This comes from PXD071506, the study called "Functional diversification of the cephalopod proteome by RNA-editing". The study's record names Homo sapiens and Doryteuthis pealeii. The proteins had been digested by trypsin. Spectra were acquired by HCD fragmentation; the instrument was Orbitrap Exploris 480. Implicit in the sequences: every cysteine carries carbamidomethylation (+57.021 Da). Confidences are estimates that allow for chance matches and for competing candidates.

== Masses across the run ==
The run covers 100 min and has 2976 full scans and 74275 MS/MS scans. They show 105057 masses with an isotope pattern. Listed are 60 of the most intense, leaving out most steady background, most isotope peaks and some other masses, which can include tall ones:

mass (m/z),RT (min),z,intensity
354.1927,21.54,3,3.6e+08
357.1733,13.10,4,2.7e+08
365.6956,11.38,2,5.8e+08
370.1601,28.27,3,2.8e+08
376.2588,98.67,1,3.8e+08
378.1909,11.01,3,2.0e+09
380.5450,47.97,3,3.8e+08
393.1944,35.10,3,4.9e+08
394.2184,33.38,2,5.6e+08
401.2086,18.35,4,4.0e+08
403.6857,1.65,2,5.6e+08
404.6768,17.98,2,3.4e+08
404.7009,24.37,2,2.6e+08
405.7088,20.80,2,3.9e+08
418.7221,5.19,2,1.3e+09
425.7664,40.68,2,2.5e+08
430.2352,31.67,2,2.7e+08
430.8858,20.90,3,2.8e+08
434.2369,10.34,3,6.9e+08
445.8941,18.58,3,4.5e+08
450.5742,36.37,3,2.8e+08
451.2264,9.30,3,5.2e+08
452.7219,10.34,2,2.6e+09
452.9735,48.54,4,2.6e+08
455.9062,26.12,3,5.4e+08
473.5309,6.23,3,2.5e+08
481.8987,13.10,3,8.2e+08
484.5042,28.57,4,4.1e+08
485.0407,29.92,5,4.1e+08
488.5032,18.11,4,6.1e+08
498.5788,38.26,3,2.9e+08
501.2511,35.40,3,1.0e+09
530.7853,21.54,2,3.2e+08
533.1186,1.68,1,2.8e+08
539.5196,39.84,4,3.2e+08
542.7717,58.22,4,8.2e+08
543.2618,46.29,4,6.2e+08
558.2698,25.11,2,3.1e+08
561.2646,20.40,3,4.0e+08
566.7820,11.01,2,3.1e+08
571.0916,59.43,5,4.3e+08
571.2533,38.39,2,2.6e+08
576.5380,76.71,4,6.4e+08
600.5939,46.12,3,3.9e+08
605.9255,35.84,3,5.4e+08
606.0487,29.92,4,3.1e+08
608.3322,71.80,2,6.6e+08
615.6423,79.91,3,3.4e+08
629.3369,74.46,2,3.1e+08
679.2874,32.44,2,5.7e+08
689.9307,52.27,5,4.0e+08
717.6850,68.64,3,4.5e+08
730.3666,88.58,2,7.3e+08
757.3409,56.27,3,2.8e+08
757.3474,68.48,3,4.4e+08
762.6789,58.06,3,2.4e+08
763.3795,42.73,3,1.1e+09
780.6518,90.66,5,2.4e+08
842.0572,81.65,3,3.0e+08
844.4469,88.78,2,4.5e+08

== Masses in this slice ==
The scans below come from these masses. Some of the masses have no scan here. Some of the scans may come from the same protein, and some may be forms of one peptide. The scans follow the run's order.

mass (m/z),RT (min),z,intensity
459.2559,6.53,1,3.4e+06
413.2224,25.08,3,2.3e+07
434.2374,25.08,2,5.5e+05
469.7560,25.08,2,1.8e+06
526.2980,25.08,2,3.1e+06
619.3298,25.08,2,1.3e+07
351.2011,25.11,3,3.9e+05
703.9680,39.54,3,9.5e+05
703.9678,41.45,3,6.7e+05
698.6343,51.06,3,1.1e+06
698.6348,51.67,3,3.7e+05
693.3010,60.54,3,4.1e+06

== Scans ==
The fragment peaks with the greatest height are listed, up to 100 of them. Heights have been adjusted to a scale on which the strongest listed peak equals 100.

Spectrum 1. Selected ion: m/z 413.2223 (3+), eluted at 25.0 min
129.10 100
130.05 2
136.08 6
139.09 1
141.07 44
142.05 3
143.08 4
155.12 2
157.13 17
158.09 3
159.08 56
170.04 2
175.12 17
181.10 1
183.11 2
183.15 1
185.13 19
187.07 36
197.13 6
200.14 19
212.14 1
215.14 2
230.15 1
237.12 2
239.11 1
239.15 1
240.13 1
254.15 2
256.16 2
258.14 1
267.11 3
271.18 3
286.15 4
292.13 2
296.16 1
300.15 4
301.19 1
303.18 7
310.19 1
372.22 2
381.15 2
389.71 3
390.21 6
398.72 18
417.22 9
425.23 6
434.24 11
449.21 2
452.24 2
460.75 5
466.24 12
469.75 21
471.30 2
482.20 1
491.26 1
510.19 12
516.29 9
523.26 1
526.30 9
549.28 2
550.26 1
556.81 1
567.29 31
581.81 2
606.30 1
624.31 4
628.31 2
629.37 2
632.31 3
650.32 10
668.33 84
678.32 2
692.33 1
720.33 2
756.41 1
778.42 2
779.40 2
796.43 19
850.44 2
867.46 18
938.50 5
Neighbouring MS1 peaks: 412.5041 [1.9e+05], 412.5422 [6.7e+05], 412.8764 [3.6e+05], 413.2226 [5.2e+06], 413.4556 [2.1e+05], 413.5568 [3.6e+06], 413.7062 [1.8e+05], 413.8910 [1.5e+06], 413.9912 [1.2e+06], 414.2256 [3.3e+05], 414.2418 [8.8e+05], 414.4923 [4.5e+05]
Top candidate: GELAAKTTYQR, probability 0.99
Marked peaks:
ion	m/z
y5	668.33
a2	159.08
b2	187.07
y4	567.29
y8++	469.75
internal AK	200.14
y6	796.43
internal LA	185.13
y6++	398.72
y7	867.46
internal LA-CO	157.13
y1	175.12
y3	466.24
y7++	434.24
y5-H2O	650.32
y9++	526.30
y2	303.18
y7-H2O++	425.23
y6-NH3++	390.21
immonium Y	136.08
y8	938.50
y8-H2O++	460.75
internal AA	143.08
y2-NH3	286.15
b3	300.15
y1-NH3	158.09
internal AAK	271.18
y6-H2O++	389.71
y3-NH3	449.21
internal AAKT	372.22
y6-NH3	779.40
y7-NH3	850.44
internal YQ	292.13
y4-H2O	549.28
internal LAA	256.16
y6-H2O	778.42
y10-H2O++	581.81
internal KT-H2O	212.14
internal KT	230.15
internal AKT	301.19
y4-NH3	550.26

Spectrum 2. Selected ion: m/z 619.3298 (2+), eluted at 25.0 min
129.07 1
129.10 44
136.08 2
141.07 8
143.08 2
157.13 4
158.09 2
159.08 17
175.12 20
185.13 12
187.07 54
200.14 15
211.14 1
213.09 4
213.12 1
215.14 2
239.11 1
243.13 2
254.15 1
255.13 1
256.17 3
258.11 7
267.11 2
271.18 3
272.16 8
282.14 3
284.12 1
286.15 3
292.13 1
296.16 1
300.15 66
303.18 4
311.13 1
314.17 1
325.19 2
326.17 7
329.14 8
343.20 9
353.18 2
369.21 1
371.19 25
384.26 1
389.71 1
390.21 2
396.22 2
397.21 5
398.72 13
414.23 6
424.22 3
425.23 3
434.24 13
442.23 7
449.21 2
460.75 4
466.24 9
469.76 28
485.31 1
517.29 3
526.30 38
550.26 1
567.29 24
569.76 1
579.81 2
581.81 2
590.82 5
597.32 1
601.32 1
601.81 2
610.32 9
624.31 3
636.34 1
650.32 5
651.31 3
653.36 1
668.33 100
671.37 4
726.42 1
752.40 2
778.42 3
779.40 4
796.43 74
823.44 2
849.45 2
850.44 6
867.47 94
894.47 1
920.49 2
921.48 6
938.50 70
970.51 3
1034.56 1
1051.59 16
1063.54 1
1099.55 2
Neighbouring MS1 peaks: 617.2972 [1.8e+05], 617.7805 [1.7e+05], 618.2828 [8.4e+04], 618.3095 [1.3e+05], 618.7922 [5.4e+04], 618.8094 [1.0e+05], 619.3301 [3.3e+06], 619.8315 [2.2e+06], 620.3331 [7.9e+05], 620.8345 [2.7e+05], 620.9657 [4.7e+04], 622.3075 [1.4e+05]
Same neutral mass as scan 1, in a different charge state and at about the same time. Shared peaks include that scan's y5, y6, y6++, y7, y7++, y8, y8++ and y9++.
Top candidate: GELAAKTTYQR, probability 0.99
Marked peaks:
ion	m/z
y5	668.33
y7	867.47
y6	796.43
y8	938.50
b3	300.15
b2	187.07
y9++	526.30
y8++	469.76
b4	371.19
y4	567.29
y1	175.12
a2	159.08
y9	1051.59
internal AK	200.14
y6++	398.72
y7++	434.24
internal LA	185.13
y3	466.24
precursor-H2O++	610.32
a4	343.20
a3	272.16
b5	442.23
a5	414.23
y7-NH3	850.44
y8-NH3	921.48
y5-H2O	650.32
y10++	590.82
internal LA-CO	157.13
y2	303.18
y6-NH3	779.40
b7	671.37
y8-H2O++	460.75
y7-H2O++	425.23
internal LAA	256.17
internal AAK	271.18
b5-H2O	424.22
y9-H2O++	517.29
y2-NH3	286.15
y5-NH3	651.31
y6-H2O	778.42
b3-H2O	282.14
y8-H2O	920.49
y7-H2O	849.45
y6-NH3++	390.21
internal EL	243.13
internal AA	143.08
y10-H2O++	581.81
y1-NH3	158.09
b4-H2O	353.18
y3-NH3	449.21
immonium Y	136.08
internal EL-CO	215.14
internal ELA	314.17
internal YQ	292.13
internal ELA-H2O	296.16
b7-H2O	653.36
y9-NH3	1034.56
y6-H2O++	389.71
b10	1063.54
internal LAAK	384.26
y4-NH3	550.26

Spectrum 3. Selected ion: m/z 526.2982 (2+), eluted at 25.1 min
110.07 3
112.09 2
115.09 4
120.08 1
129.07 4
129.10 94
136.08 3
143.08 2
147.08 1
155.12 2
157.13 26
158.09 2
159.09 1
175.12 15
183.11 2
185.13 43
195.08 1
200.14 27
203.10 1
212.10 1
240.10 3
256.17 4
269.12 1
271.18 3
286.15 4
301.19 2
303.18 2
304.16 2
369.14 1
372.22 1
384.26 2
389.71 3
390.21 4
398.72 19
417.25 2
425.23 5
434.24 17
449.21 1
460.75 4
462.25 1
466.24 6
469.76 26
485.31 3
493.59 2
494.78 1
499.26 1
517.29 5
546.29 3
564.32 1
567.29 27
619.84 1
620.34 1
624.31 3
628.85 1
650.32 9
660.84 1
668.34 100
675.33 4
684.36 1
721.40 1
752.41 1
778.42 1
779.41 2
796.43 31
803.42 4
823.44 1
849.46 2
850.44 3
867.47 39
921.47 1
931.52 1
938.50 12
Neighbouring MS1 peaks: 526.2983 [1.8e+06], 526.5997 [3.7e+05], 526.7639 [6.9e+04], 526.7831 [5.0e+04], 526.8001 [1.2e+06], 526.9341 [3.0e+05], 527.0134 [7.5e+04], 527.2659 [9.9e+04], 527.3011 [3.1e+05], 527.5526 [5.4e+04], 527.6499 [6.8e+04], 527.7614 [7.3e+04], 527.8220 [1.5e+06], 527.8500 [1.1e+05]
Against scan 2, the neutral mass is about 186.06 Da lighter. The two peak together, so the shorter may have broken off the longer in the ion source. The peaks in common include that scan's y4, y5, y6, y6++, y7, y7++, y8 and y8++. Moved by the same mass: scan 2's b4 to 185.13 (b2 here), b5 to 256.17 (b3 here), b7 to 485.31 (b5 here).
Top candidate: LAAKTTYQR, probability 0.99
Marked peaks:
ion	m/z
y5	668.34
b2	185.13
y7	867.47
y6	796.43
y4	567.29
internal AK	200.14
a2	157.13
y8++	469.76
y6++	398.72
y7++	434.24
y1	175.12
y8	938.50
y5-H2O	650.32
y3	466.24
y7-H2O++	425.23
precursor-H2O++	517.29
y6-NH3++	390.21
b3	256.17
y8-H2O++	460.75
internal AA-CO	115.09
y2-NH3	286.15
y6-H2O++	389.71
b5	485.31
immonium Y	136.08
internal AAK	271.18
y7-NH3	850.44
immonium R-NH3	112.09
y7-H2O	849.46
y2	303.18
y6-NH3	779.41
internal AKT	301.19
y1-NH3	158.09
internal AA	143.08
b4	384.26
y3-NH3	449.21
y6-H2O	778.42
internal AAKT	372.22
internal TT	203.10
y8-NH3	921.47

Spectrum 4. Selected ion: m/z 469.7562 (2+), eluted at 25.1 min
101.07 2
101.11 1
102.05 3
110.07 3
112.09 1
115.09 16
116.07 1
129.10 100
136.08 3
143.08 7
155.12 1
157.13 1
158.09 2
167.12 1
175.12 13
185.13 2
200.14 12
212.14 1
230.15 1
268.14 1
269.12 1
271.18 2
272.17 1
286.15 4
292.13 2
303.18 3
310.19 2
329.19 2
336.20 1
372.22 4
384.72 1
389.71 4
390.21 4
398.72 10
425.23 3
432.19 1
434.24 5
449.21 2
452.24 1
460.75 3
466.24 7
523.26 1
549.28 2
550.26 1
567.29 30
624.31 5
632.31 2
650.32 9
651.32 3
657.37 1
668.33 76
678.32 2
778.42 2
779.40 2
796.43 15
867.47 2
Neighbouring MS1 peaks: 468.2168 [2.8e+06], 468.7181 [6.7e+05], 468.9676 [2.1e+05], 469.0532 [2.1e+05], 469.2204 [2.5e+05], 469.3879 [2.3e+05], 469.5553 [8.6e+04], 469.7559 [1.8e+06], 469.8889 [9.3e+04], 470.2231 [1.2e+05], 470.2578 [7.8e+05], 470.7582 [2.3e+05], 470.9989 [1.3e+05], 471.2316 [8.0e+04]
Compared with scan 3, this peptide measures about 113.08 Da lighter. The two peak together, so the shorter may have broken off the longer in the ion source. Recurring here: that scan's y2, y3, y4, y5, y6, y6++, y7 and y7++. Shifted by that mass: scan 3's b3 to 143.08 (b2 here), b4 to 271.18 (b3 here), b5 to 372.22 (b4 here).
Top candidate: AAKTTYQR, probability 0.99
Marked peaks:
ion	m/z
y5	668.33
y4	567.29
a2	115.09
y6	796.43
y1	175.12
internal AK	200.14
y6++	398.72
y5-H2O	650.32
y3	466.24
b2	143.08
y7++	434.24
y6-NH3++	390.21
b4	372.22
y2-NH3	286.15
y6-H2O++	389.71
immonium Y	136.08
y7-H2O++	425.23
precursor-H2O++	460.75
y2	303.18
y6-NH3	779.40
y3-NH3	449.21
y7	867.47
internal YQ	292.13
b3	271.18
y1-NH3	158.09
y4-H2O	549.28
y6-H2O	778.42
immonium Q	101.07
immonium R-NH3	112.09
internal KT	230.15
immonium K	101.11
internal KT-H2O	212.14
y4-NH3	550.26

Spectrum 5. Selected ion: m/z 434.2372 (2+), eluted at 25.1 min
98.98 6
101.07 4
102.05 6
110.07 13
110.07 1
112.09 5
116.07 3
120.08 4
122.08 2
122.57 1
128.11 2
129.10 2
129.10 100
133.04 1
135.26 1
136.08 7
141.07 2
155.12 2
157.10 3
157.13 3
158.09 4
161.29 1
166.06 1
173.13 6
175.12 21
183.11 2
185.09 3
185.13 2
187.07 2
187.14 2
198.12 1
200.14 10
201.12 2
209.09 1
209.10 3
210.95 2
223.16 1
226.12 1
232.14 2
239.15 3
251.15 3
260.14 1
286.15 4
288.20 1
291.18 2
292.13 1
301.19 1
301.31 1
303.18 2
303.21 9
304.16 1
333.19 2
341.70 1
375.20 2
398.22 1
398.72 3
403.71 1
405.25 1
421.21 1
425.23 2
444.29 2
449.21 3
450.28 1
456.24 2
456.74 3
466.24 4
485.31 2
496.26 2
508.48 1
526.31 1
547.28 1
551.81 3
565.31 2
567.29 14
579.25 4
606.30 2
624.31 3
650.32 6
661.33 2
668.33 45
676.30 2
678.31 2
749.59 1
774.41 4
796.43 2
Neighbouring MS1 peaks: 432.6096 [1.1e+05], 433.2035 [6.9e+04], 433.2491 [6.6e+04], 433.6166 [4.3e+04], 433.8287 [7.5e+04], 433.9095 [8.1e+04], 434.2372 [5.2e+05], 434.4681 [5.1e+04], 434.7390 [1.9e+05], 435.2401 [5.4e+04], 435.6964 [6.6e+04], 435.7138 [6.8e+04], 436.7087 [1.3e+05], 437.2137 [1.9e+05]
Against scan 4, this peptide measures about 71.04 Da lighter. The two peak together, so the shorter may have broken off the longer in the ion source. Recurring here: scan 4's y1, y2, y3, y4, y5, y6 and y6++. Shifted by that mass: that scan's b3 to 200.14 (b2 here), b4 to 301.19 (b3 here).
Top candidate: AKTTYQR, probability 0.99
Marked peaks:
ion	m/z
y5	668.33
y1	175.12
y4	567.29
b2	200.14
immonium Y	136.08
y5-H2O	650.32
immonium R-NH3	112.09
y1-NH3	158.09
y3	466.24
y2-NH3	286.15
immonium Q	101.07
y3-NH3	449.21
y6++	398.72
b2-NH3	183.11
precursor-H2O++	425.23
y2	303.18
y6	796.43
b3	301.19

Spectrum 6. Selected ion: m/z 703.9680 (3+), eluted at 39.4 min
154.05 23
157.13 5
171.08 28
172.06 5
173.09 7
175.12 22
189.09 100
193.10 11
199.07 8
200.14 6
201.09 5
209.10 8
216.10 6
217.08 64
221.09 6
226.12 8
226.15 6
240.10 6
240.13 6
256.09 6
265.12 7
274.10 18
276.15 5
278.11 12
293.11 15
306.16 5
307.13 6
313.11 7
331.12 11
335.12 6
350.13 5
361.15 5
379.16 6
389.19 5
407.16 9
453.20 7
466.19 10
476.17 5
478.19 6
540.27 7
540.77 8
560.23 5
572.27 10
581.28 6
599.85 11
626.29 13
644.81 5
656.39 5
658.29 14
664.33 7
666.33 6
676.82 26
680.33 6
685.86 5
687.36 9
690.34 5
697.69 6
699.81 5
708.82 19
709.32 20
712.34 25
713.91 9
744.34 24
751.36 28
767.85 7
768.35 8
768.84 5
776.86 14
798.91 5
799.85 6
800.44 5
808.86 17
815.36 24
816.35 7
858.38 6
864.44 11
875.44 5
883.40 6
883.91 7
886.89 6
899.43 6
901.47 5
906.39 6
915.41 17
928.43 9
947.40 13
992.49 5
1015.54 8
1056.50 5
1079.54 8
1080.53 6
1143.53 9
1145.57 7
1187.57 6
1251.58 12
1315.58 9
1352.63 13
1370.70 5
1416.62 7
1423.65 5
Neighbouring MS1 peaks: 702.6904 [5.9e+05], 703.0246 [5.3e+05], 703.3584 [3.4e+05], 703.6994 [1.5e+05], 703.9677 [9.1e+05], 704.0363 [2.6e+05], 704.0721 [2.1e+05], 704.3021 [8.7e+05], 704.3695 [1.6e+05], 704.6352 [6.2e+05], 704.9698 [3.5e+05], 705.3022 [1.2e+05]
Top candidate: SEGGYEATGDSQISM(ox)KM(ox)MR, probability 0.80; SEGGYEATGDSQISM(ox)KMM(ox)R, probability 0.20
Localization is not certain.
Marked peaks under the best match:
ion	m/z
a2	189.09
b2	217.08
y6-CH4SO	751.36
y12-CH4SO++	676.82
y13-CH4SO++	712.34
y6	815.36
y13++	744.34
y1	175.12
y12++ 13C	709.32
y12++	708.82
b3	274.10
y17-CH4SO++	915.41
y14++	808.86
internal YE	293.11
y14-CH4SO++	776.86
y11++	658.29
y11-CH4SO++	626.29
y12-CH4SO	1352.63
y17++	947.40
internal GGY	278.11
y11-CH4SO	1251.58
b4	331.12
y7-CH4SO	864.44
internal GY-CO	193.10
y9++	572.27
y7	928.43
y11	1315.58
internal EGGY	407.16
y9	1143.53
b2-H2O	199.07
y9-CH4SO++ 13C	540.77
y9-CH4SO	1079.54
internal YE-CO	265.12
y5-CH4SO	664.33
b4-H2O	313.11
internal AT	173.09
y9-CH4SO++	540.27
y12	1416.62
y3	453.20
internal GY	221.09
internal SQ	216.10
y14-H2O++	799.85
y4	581.28
b3-H2O	256.09
y2	306.16
y3-CH4SO	389.19
internal EA	201.09
y8-CH4SO	992.49
internal GYE	350.13
b5-H2O	476.17
y12-H2O++	699.81
y8	1056.50

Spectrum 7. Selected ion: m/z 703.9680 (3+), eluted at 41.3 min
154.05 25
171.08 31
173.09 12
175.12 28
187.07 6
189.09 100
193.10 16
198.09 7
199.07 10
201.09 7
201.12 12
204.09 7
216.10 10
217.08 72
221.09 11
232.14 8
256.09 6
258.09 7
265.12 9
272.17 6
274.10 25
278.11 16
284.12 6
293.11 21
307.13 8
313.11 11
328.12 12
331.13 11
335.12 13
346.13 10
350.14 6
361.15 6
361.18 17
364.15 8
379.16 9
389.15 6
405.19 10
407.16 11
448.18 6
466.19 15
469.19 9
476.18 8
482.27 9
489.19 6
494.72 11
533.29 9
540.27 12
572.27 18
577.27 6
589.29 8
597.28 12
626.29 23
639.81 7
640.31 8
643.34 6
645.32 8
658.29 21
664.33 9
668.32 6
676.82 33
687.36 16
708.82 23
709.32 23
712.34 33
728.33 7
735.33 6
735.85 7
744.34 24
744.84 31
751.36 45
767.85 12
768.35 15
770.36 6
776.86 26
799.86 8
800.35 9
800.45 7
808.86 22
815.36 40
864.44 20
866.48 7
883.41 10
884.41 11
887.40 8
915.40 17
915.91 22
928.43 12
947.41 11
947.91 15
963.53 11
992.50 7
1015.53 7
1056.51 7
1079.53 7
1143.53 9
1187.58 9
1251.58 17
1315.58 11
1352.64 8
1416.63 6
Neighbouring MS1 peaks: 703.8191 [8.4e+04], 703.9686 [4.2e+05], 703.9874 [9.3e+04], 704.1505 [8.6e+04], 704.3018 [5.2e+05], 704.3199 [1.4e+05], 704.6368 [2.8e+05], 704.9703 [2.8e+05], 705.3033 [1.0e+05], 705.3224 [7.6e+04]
Top candidate: SEGGYEATGDSQISMKM(ox)M(ox)R, probability 0.99
Marked peaks:
ion	m/z
a2	189.09
b2	217.08
y6-CH4SO	751.36
y6	815.36
y13-CH4SO++	712.34
y12-CH4SO++	676.82
y13++ 13C	744.84
y1	175.12
y14-CH4SO++	776.86
b3	274.10
y13++	744.34
y12++ 13C	709.32
y11-CH4SO++	626.29
y12++	708.82
y14++	808.86
y11++	658.29
y7-CH4SO	864.44
y9++	572.27
y11-CH4SO	1251.58
internal GGY	278.11
y17++ 13C	947.91
y9-CH4SO++	540.27
y7	928.43
y4	597.28
b4	331.13
internal EGGY	407.16
b4-H2O	313.11
y17++	947.41
y11	1315.58
b2-H2O	199.07
y3-CH4SO	405.19
y4-CH4SO	533.29
y5-CH4SO	664.33
y9	1143.53
y3	469.19
y14-NH3++	800.35
y12-CH4SO	1352.64
internal YEA	364.15
b5-H2O	476.18
y14-H2O++	799.86
y5	728.33
y8	1056.51
y9-CH4SO	1079.53
y8-CH4SO	992.50
internal GYE	350.14
y13-H2O++	735.33
y12	1416.63
b3-H2O	256.09

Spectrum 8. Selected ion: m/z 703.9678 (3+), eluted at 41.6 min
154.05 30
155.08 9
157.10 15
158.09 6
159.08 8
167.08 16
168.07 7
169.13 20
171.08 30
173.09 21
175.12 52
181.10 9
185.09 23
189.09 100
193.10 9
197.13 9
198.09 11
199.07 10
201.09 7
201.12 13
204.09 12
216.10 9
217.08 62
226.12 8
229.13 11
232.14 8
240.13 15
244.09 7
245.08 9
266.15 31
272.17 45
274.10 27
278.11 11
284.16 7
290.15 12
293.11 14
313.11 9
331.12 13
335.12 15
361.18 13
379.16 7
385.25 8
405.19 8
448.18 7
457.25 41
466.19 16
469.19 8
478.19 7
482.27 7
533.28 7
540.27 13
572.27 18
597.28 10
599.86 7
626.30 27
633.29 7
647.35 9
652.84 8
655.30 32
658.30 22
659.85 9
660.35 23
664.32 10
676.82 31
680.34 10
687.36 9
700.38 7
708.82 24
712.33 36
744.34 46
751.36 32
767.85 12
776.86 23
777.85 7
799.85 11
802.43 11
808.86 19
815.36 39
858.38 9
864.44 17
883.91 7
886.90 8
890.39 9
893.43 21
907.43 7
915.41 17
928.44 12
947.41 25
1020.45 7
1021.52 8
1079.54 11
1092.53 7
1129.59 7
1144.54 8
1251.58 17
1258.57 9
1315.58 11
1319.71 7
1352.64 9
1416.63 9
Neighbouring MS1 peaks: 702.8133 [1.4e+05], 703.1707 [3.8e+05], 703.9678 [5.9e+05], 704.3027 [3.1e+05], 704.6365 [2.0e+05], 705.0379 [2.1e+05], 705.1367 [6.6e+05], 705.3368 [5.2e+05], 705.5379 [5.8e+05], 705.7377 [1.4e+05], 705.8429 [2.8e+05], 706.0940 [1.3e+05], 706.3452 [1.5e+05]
The same precursor as scan 7 and at about the same time. Recurring here: scan 7's y9++, y11, y11++, y12, y12++, y13++, y14++ and y17++.
Top candidate: SEGGYEATGDSQISMKM(ox)M(ox)R, probability 0.95
Marked peaks:
ion	m/z
a2	189.09
b2	217.08
y1	175.12
y13++	744.34
y6	815.36
y13-CH4SO++	712.33
y6-CH4SO	751.36
y12-CH4SO++	676.82
y11-CH4SO++	626.30
b3	274.10
y17++	947.41
y12++	708.82
y14-CH4SO++	776.86
y11++	658.30
y14++	808.86
y9++	572.27
y11-CH4SO	1251.58
y17-CH4SO++	915.41
y7-CH4SO	864.44
y9-CH4SO++	540.27
b4	331.12
y7	928.44
y11	1315.58
y14-H2O++	799.85
internal GGY	278.11
y5-CH4SO	664.32
y4	597.28
b2-H2O	199.07
b4-H2O	313.11
y15++	890.39
y10	1258.57
y12	1416.63
y3	469.19
y3-CH4SO	405.19
internal EGG	244.09
y4-CH4SO	533.28
y1-NH3	158.09

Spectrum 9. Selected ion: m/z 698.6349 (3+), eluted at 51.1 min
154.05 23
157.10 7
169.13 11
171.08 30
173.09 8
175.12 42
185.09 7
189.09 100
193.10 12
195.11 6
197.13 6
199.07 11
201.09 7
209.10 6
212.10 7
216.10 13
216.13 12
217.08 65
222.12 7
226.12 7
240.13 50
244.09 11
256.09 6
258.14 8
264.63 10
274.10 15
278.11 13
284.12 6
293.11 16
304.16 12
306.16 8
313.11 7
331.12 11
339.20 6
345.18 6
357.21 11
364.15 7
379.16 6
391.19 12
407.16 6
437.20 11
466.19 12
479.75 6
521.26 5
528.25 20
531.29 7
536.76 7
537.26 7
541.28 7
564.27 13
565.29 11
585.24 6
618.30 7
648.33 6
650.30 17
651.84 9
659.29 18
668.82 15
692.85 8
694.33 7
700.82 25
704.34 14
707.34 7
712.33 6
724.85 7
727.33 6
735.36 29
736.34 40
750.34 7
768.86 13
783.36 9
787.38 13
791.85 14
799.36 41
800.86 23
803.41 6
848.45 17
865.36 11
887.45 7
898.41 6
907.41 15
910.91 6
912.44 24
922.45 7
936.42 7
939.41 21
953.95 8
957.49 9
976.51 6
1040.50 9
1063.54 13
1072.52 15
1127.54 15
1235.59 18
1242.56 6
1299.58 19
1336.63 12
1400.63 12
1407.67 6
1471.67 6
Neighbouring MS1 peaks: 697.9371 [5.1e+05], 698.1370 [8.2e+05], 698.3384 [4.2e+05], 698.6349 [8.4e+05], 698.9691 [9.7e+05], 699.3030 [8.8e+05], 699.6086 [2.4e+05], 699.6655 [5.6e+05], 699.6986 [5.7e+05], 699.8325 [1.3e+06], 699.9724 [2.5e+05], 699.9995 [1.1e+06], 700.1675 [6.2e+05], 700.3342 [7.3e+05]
Relative to scan 8, the neutral mass is about 16.00 Da lighter. Shared peaks include that scan's b2, b3, b4 and y1. Moved by the same mass, divided by the ion's charge: that scan's y6 to 799.36, y7 to 912.44, y9++ to 564.27, y10 to 1242.56, y11 to 1299.58.
Top candidate: SEGGYEATGDSQISM(ox)KMMR, probability 0.99
Marked peaks:
ion	m/z
a2	189.09
b2	217.08
y1	175.12
y6	799.36
y13++	736.34
y6-CH4SO	735.36
y12++	700.82
y7	912.44
y14++	800.86
y17++	939.41
y11	1299.58
y11-CH4SO	1235.59
y11++	650.30
y7-CH4SO	848.45
internal YE	293.11
y12-CH4SO++	668.82
b3	274.10
y17-CH4SO++	907.41
y9	1127.54
y14-H2O++	791.85
y13-CH4SO++	704.34
y14-CH4SO++	768.86
internal GGY	278.11
y9++	564.27
internal SQ	216.10
y9-CH4SO	1063.54
y12	1400.63
y12-CH4SO	1336.63
y3	437.20
b2-H2O	199.07
y4	565.29
b4	331.12
internal EGG	244.09
y8	1040.50
y2	306.16
internal AT	173.09
y11-CH4SO++	618.30
internal EA	201.09
b4-H2O	313.11
internal YEA	364.15
y5	712.33
y13-CH4SO	1407.67
y13-H2O++	727.33
y8-CH4SO	976.51
y13	1471.67
y10	1242.56
internal EGGY	407.16
y5-CH4SO	648.33
b3-H2O	256.09
y16++	910.91

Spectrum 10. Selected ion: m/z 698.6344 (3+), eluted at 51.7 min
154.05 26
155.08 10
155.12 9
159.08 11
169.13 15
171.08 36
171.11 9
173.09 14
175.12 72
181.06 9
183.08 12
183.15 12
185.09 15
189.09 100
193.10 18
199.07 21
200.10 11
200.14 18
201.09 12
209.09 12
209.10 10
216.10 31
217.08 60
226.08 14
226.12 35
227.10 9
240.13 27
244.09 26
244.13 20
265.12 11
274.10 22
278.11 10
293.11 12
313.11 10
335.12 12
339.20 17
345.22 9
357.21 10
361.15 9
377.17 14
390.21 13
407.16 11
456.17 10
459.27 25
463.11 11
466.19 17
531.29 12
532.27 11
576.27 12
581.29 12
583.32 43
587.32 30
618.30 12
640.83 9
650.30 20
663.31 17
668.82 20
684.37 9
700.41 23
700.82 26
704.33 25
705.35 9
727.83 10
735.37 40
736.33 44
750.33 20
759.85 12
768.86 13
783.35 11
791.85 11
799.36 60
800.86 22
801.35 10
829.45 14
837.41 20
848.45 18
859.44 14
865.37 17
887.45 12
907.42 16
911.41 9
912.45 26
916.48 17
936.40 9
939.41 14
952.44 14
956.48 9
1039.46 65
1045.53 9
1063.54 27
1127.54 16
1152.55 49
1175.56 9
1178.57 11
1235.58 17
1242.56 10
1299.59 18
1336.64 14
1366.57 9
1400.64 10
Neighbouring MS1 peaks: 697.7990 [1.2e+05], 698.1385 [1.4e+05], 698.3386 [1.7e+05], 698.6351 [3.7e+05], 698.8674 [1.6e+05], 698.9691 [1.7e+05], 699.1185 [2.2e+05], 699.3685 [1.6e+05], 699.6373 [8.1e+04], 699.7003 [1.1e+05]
Top candidate: SEGGYEATGDSQISMKMM(ox)R, probability 0.45; SEGGYEATGDSQISMKM(ox)MR, probability 0.45
Localization is not certain.
Marked peaks under the best match:
ion	m/z
a2	189.09
y1	175.12
b2	217.08
y6	799.36
y13++	736.33
y6-CH4SO	735.37
y9-CH4SO	1063.54
y7	912.45
y12++	700.82
internal EGG	244.09
b3	274.10
y14++	800.86
b2-H2O	199.07
y11++	650.30
y12-CH4SO++	668.82
y11	1299.59
y7-CH4SO	848.45
y11-CH4SO	1235.58
y17-CH4SO++	907.42
y9	1127.54
y17++	939.41
internal EGG-H2O	226.08
y12-CH4SO	1336.64
y14-CH4SO++	768.86
y11-CH4SO++	618.30
y4	581.29
internal EGGY	407.16
y10-CH4SO	1178.57
y14-H2O++	791.85
internal GGY	278.11
y12	1400.64
b4-H2O	313.11
y10	1242.56
y13-NH3++	727.83
y3++	227.10

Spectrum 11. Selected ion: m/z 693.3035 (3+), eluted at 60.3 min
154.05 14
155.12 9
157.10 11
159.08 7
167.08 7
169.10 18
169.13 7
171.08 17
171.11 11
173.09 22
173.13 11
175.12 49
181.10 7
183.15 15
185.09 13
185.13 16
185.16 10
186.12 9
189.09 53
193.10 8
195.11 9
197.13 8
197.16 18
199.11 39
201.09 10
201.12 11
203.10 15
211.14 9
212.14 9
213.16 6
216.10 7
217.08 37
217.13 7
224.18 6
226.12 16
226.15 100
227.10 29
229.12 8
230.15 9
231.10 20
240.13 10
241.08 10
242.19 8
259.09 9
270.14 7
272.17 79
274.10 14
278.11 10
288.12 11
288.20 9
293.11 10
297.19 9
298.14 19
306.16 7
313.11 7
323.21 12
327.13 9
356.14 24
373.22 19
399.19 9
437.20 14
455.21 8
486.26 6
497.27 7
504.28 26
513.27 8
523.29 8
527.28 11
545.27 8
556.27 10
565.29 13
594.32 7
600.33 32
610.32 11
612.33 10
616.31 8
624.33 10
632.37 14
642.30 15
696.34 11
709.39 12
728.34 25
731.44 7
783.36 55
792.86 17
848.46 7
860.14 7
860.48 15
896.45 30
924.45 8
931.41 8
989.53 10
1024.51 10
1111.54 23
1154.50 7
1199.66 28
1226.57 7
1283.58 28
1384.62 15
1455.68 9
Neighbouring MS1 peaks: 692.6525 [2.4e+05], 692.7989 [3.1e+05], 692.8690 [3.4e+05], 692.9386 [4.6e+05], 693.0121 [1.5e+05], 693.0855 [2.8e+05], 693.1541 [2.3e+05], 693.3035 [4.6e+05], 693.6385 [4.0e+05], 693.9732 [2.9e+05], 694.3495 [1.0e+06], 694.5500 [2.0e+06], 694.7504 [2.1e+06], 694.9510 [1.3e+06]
Relative to scan 9, the neutral mass is about 15.99 Da lighter. Shared peaks include that scan's b2, b3, y1, y2, y3 and y4. Shifted by that mass: scan 9's y5 to 696.34, y6 to 783.36, y7 to 896.45, y8 to 1024.51, y9 to 1111.54.
Top candidate: SEGGYEATGDSQISMKMMR, probability 0.99
Marked peaks:
ion	m/z
y6	783.36
a2	189.09
y1	175.12
b2	217.08
y7	896.45
y11	1283.58
y13++	728.34
y9	1111.54
y14++	792.86
y12	1384.62
y11++	642.30
y3	437.20
b3	274.10
y4	565.29
y5	696.34
y8	1024.51
internal GGY	278.11
y9++	556.27
y13	1455.68
y17++	931.41
y2	306.16
y10	1226.57
b4-H2O	313.11

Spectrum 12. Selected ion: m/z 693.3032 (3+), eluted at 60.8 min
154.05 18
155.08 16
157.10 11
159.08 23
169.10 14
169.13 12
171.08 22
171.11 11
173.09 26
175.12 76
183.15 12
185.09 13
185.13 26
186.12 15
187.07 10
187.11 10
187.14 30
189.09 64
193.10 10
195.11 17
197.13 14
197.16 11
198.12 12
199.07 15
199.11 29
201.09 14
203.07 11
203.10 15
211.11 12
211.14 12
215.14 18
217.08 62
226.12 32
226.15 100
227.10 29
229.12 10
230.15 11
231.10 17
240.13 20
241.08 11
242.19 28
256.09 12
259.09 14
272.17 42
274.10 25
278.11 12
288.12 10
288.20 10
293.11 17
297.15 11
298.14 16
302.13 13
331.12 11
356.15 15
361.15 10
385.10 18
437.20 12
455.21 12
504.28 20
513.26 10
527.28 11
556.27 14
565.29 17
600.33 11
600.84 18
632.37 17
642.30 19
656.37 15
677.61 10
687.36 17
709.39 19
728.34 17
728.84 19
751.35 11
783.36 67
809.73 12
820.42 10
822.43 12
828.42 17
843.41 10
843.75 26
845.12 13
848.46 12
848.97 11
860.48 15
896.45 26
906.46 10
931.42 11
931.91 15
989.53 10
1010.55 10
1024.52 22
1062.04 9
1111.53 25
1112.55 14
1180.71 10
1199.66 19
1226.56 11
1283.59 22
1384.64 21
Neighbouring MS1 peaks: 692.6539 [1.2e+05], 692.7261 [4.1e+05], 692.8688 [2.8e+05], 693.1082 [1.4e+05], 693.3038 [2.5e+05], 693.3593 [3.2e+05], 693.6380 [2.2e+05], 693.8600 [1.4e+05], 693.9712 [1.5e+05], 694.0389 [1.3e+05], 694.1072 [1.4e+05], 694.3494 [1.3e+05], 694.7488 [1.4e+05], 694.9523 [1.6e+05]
The same precursor as scan 11 and at about the same time. The peaks in common include scan 11's y9, y9++, y10, y11, y11++, y12, y13++ and y17++.
Top candidate: SEGGYEATGDSQISMKMMR, probability 0.99
Marked peaks:
ion	m/z
y1	175.12
y6	783.36
a2	189.09
b2	217.08
y7	896.45
b3	274.10
y9	1111.53
y11	1283.59
y12	1384.64
y11++	642.30
y13++ 13C	728.84
y4	565.29
y13++	728.34
b2-H2O	199.07
y17++ 13C	931.91
y9++	556.27
internal EAT	302.13
b3-H2O	256.09
internal GGY	278.11
y3	437.20
y17++	931.42
b4	331.12
y10	1226.56

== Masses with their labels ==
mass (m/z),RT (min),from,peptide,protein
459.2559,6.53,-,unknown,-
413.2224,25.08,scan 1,GELAAKTTYQR,70 kDa neurofilament protein (Q01241)
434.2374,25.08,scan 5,AKTTYQR,70 kDa neurofilament protein (Q01241)
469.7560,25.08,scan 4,AAKTTYQR,70 kDa neurofilament protein (Q01241)
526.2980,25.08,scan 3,LAAKTTYQR,70 kDa neurofilament protein (Q01241)
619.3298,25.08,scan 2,GELAAKTTYQR,70 kDa neurofilament protein (Q01241)
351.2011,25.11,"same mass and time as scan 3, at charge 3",LAAKTTYQR,70 kDa neurofilament protein (Q01241)
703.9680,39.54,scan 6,SEGGYEATGDSQISM(ox)KM(ox)MR (site uncertain),70 kDa neurofilament protein (Q01241)
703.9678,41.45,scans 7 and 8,SEGGYEATGDSQISMKM(ox)M(ox)R,70 kDa neurofilament protein (Q01241)
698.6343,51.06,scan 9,SEGGYEATGDSQISM(ox)KMMR,70 kDa neurofilament protein (Q01241)
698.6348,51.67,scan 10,SEGGYEATGDSQISMKMM(ox)R (site uncertain),70 kDa neurofilament protein (Q01241)
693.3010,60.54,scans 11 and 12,SEGGYEATGDSQISMKMMR,70 kDa neurofilament protein (Q01241)

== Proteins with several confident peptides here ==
- Scans 1, 2, 3, 4, 5, 6, 7, 8, 9, 10, 11 and 12: 5 peptides of 70 kDa neurofilament protein (Q01241, Doryteuthis pealeii). These scans cover residues 476-505 of its 615 residues.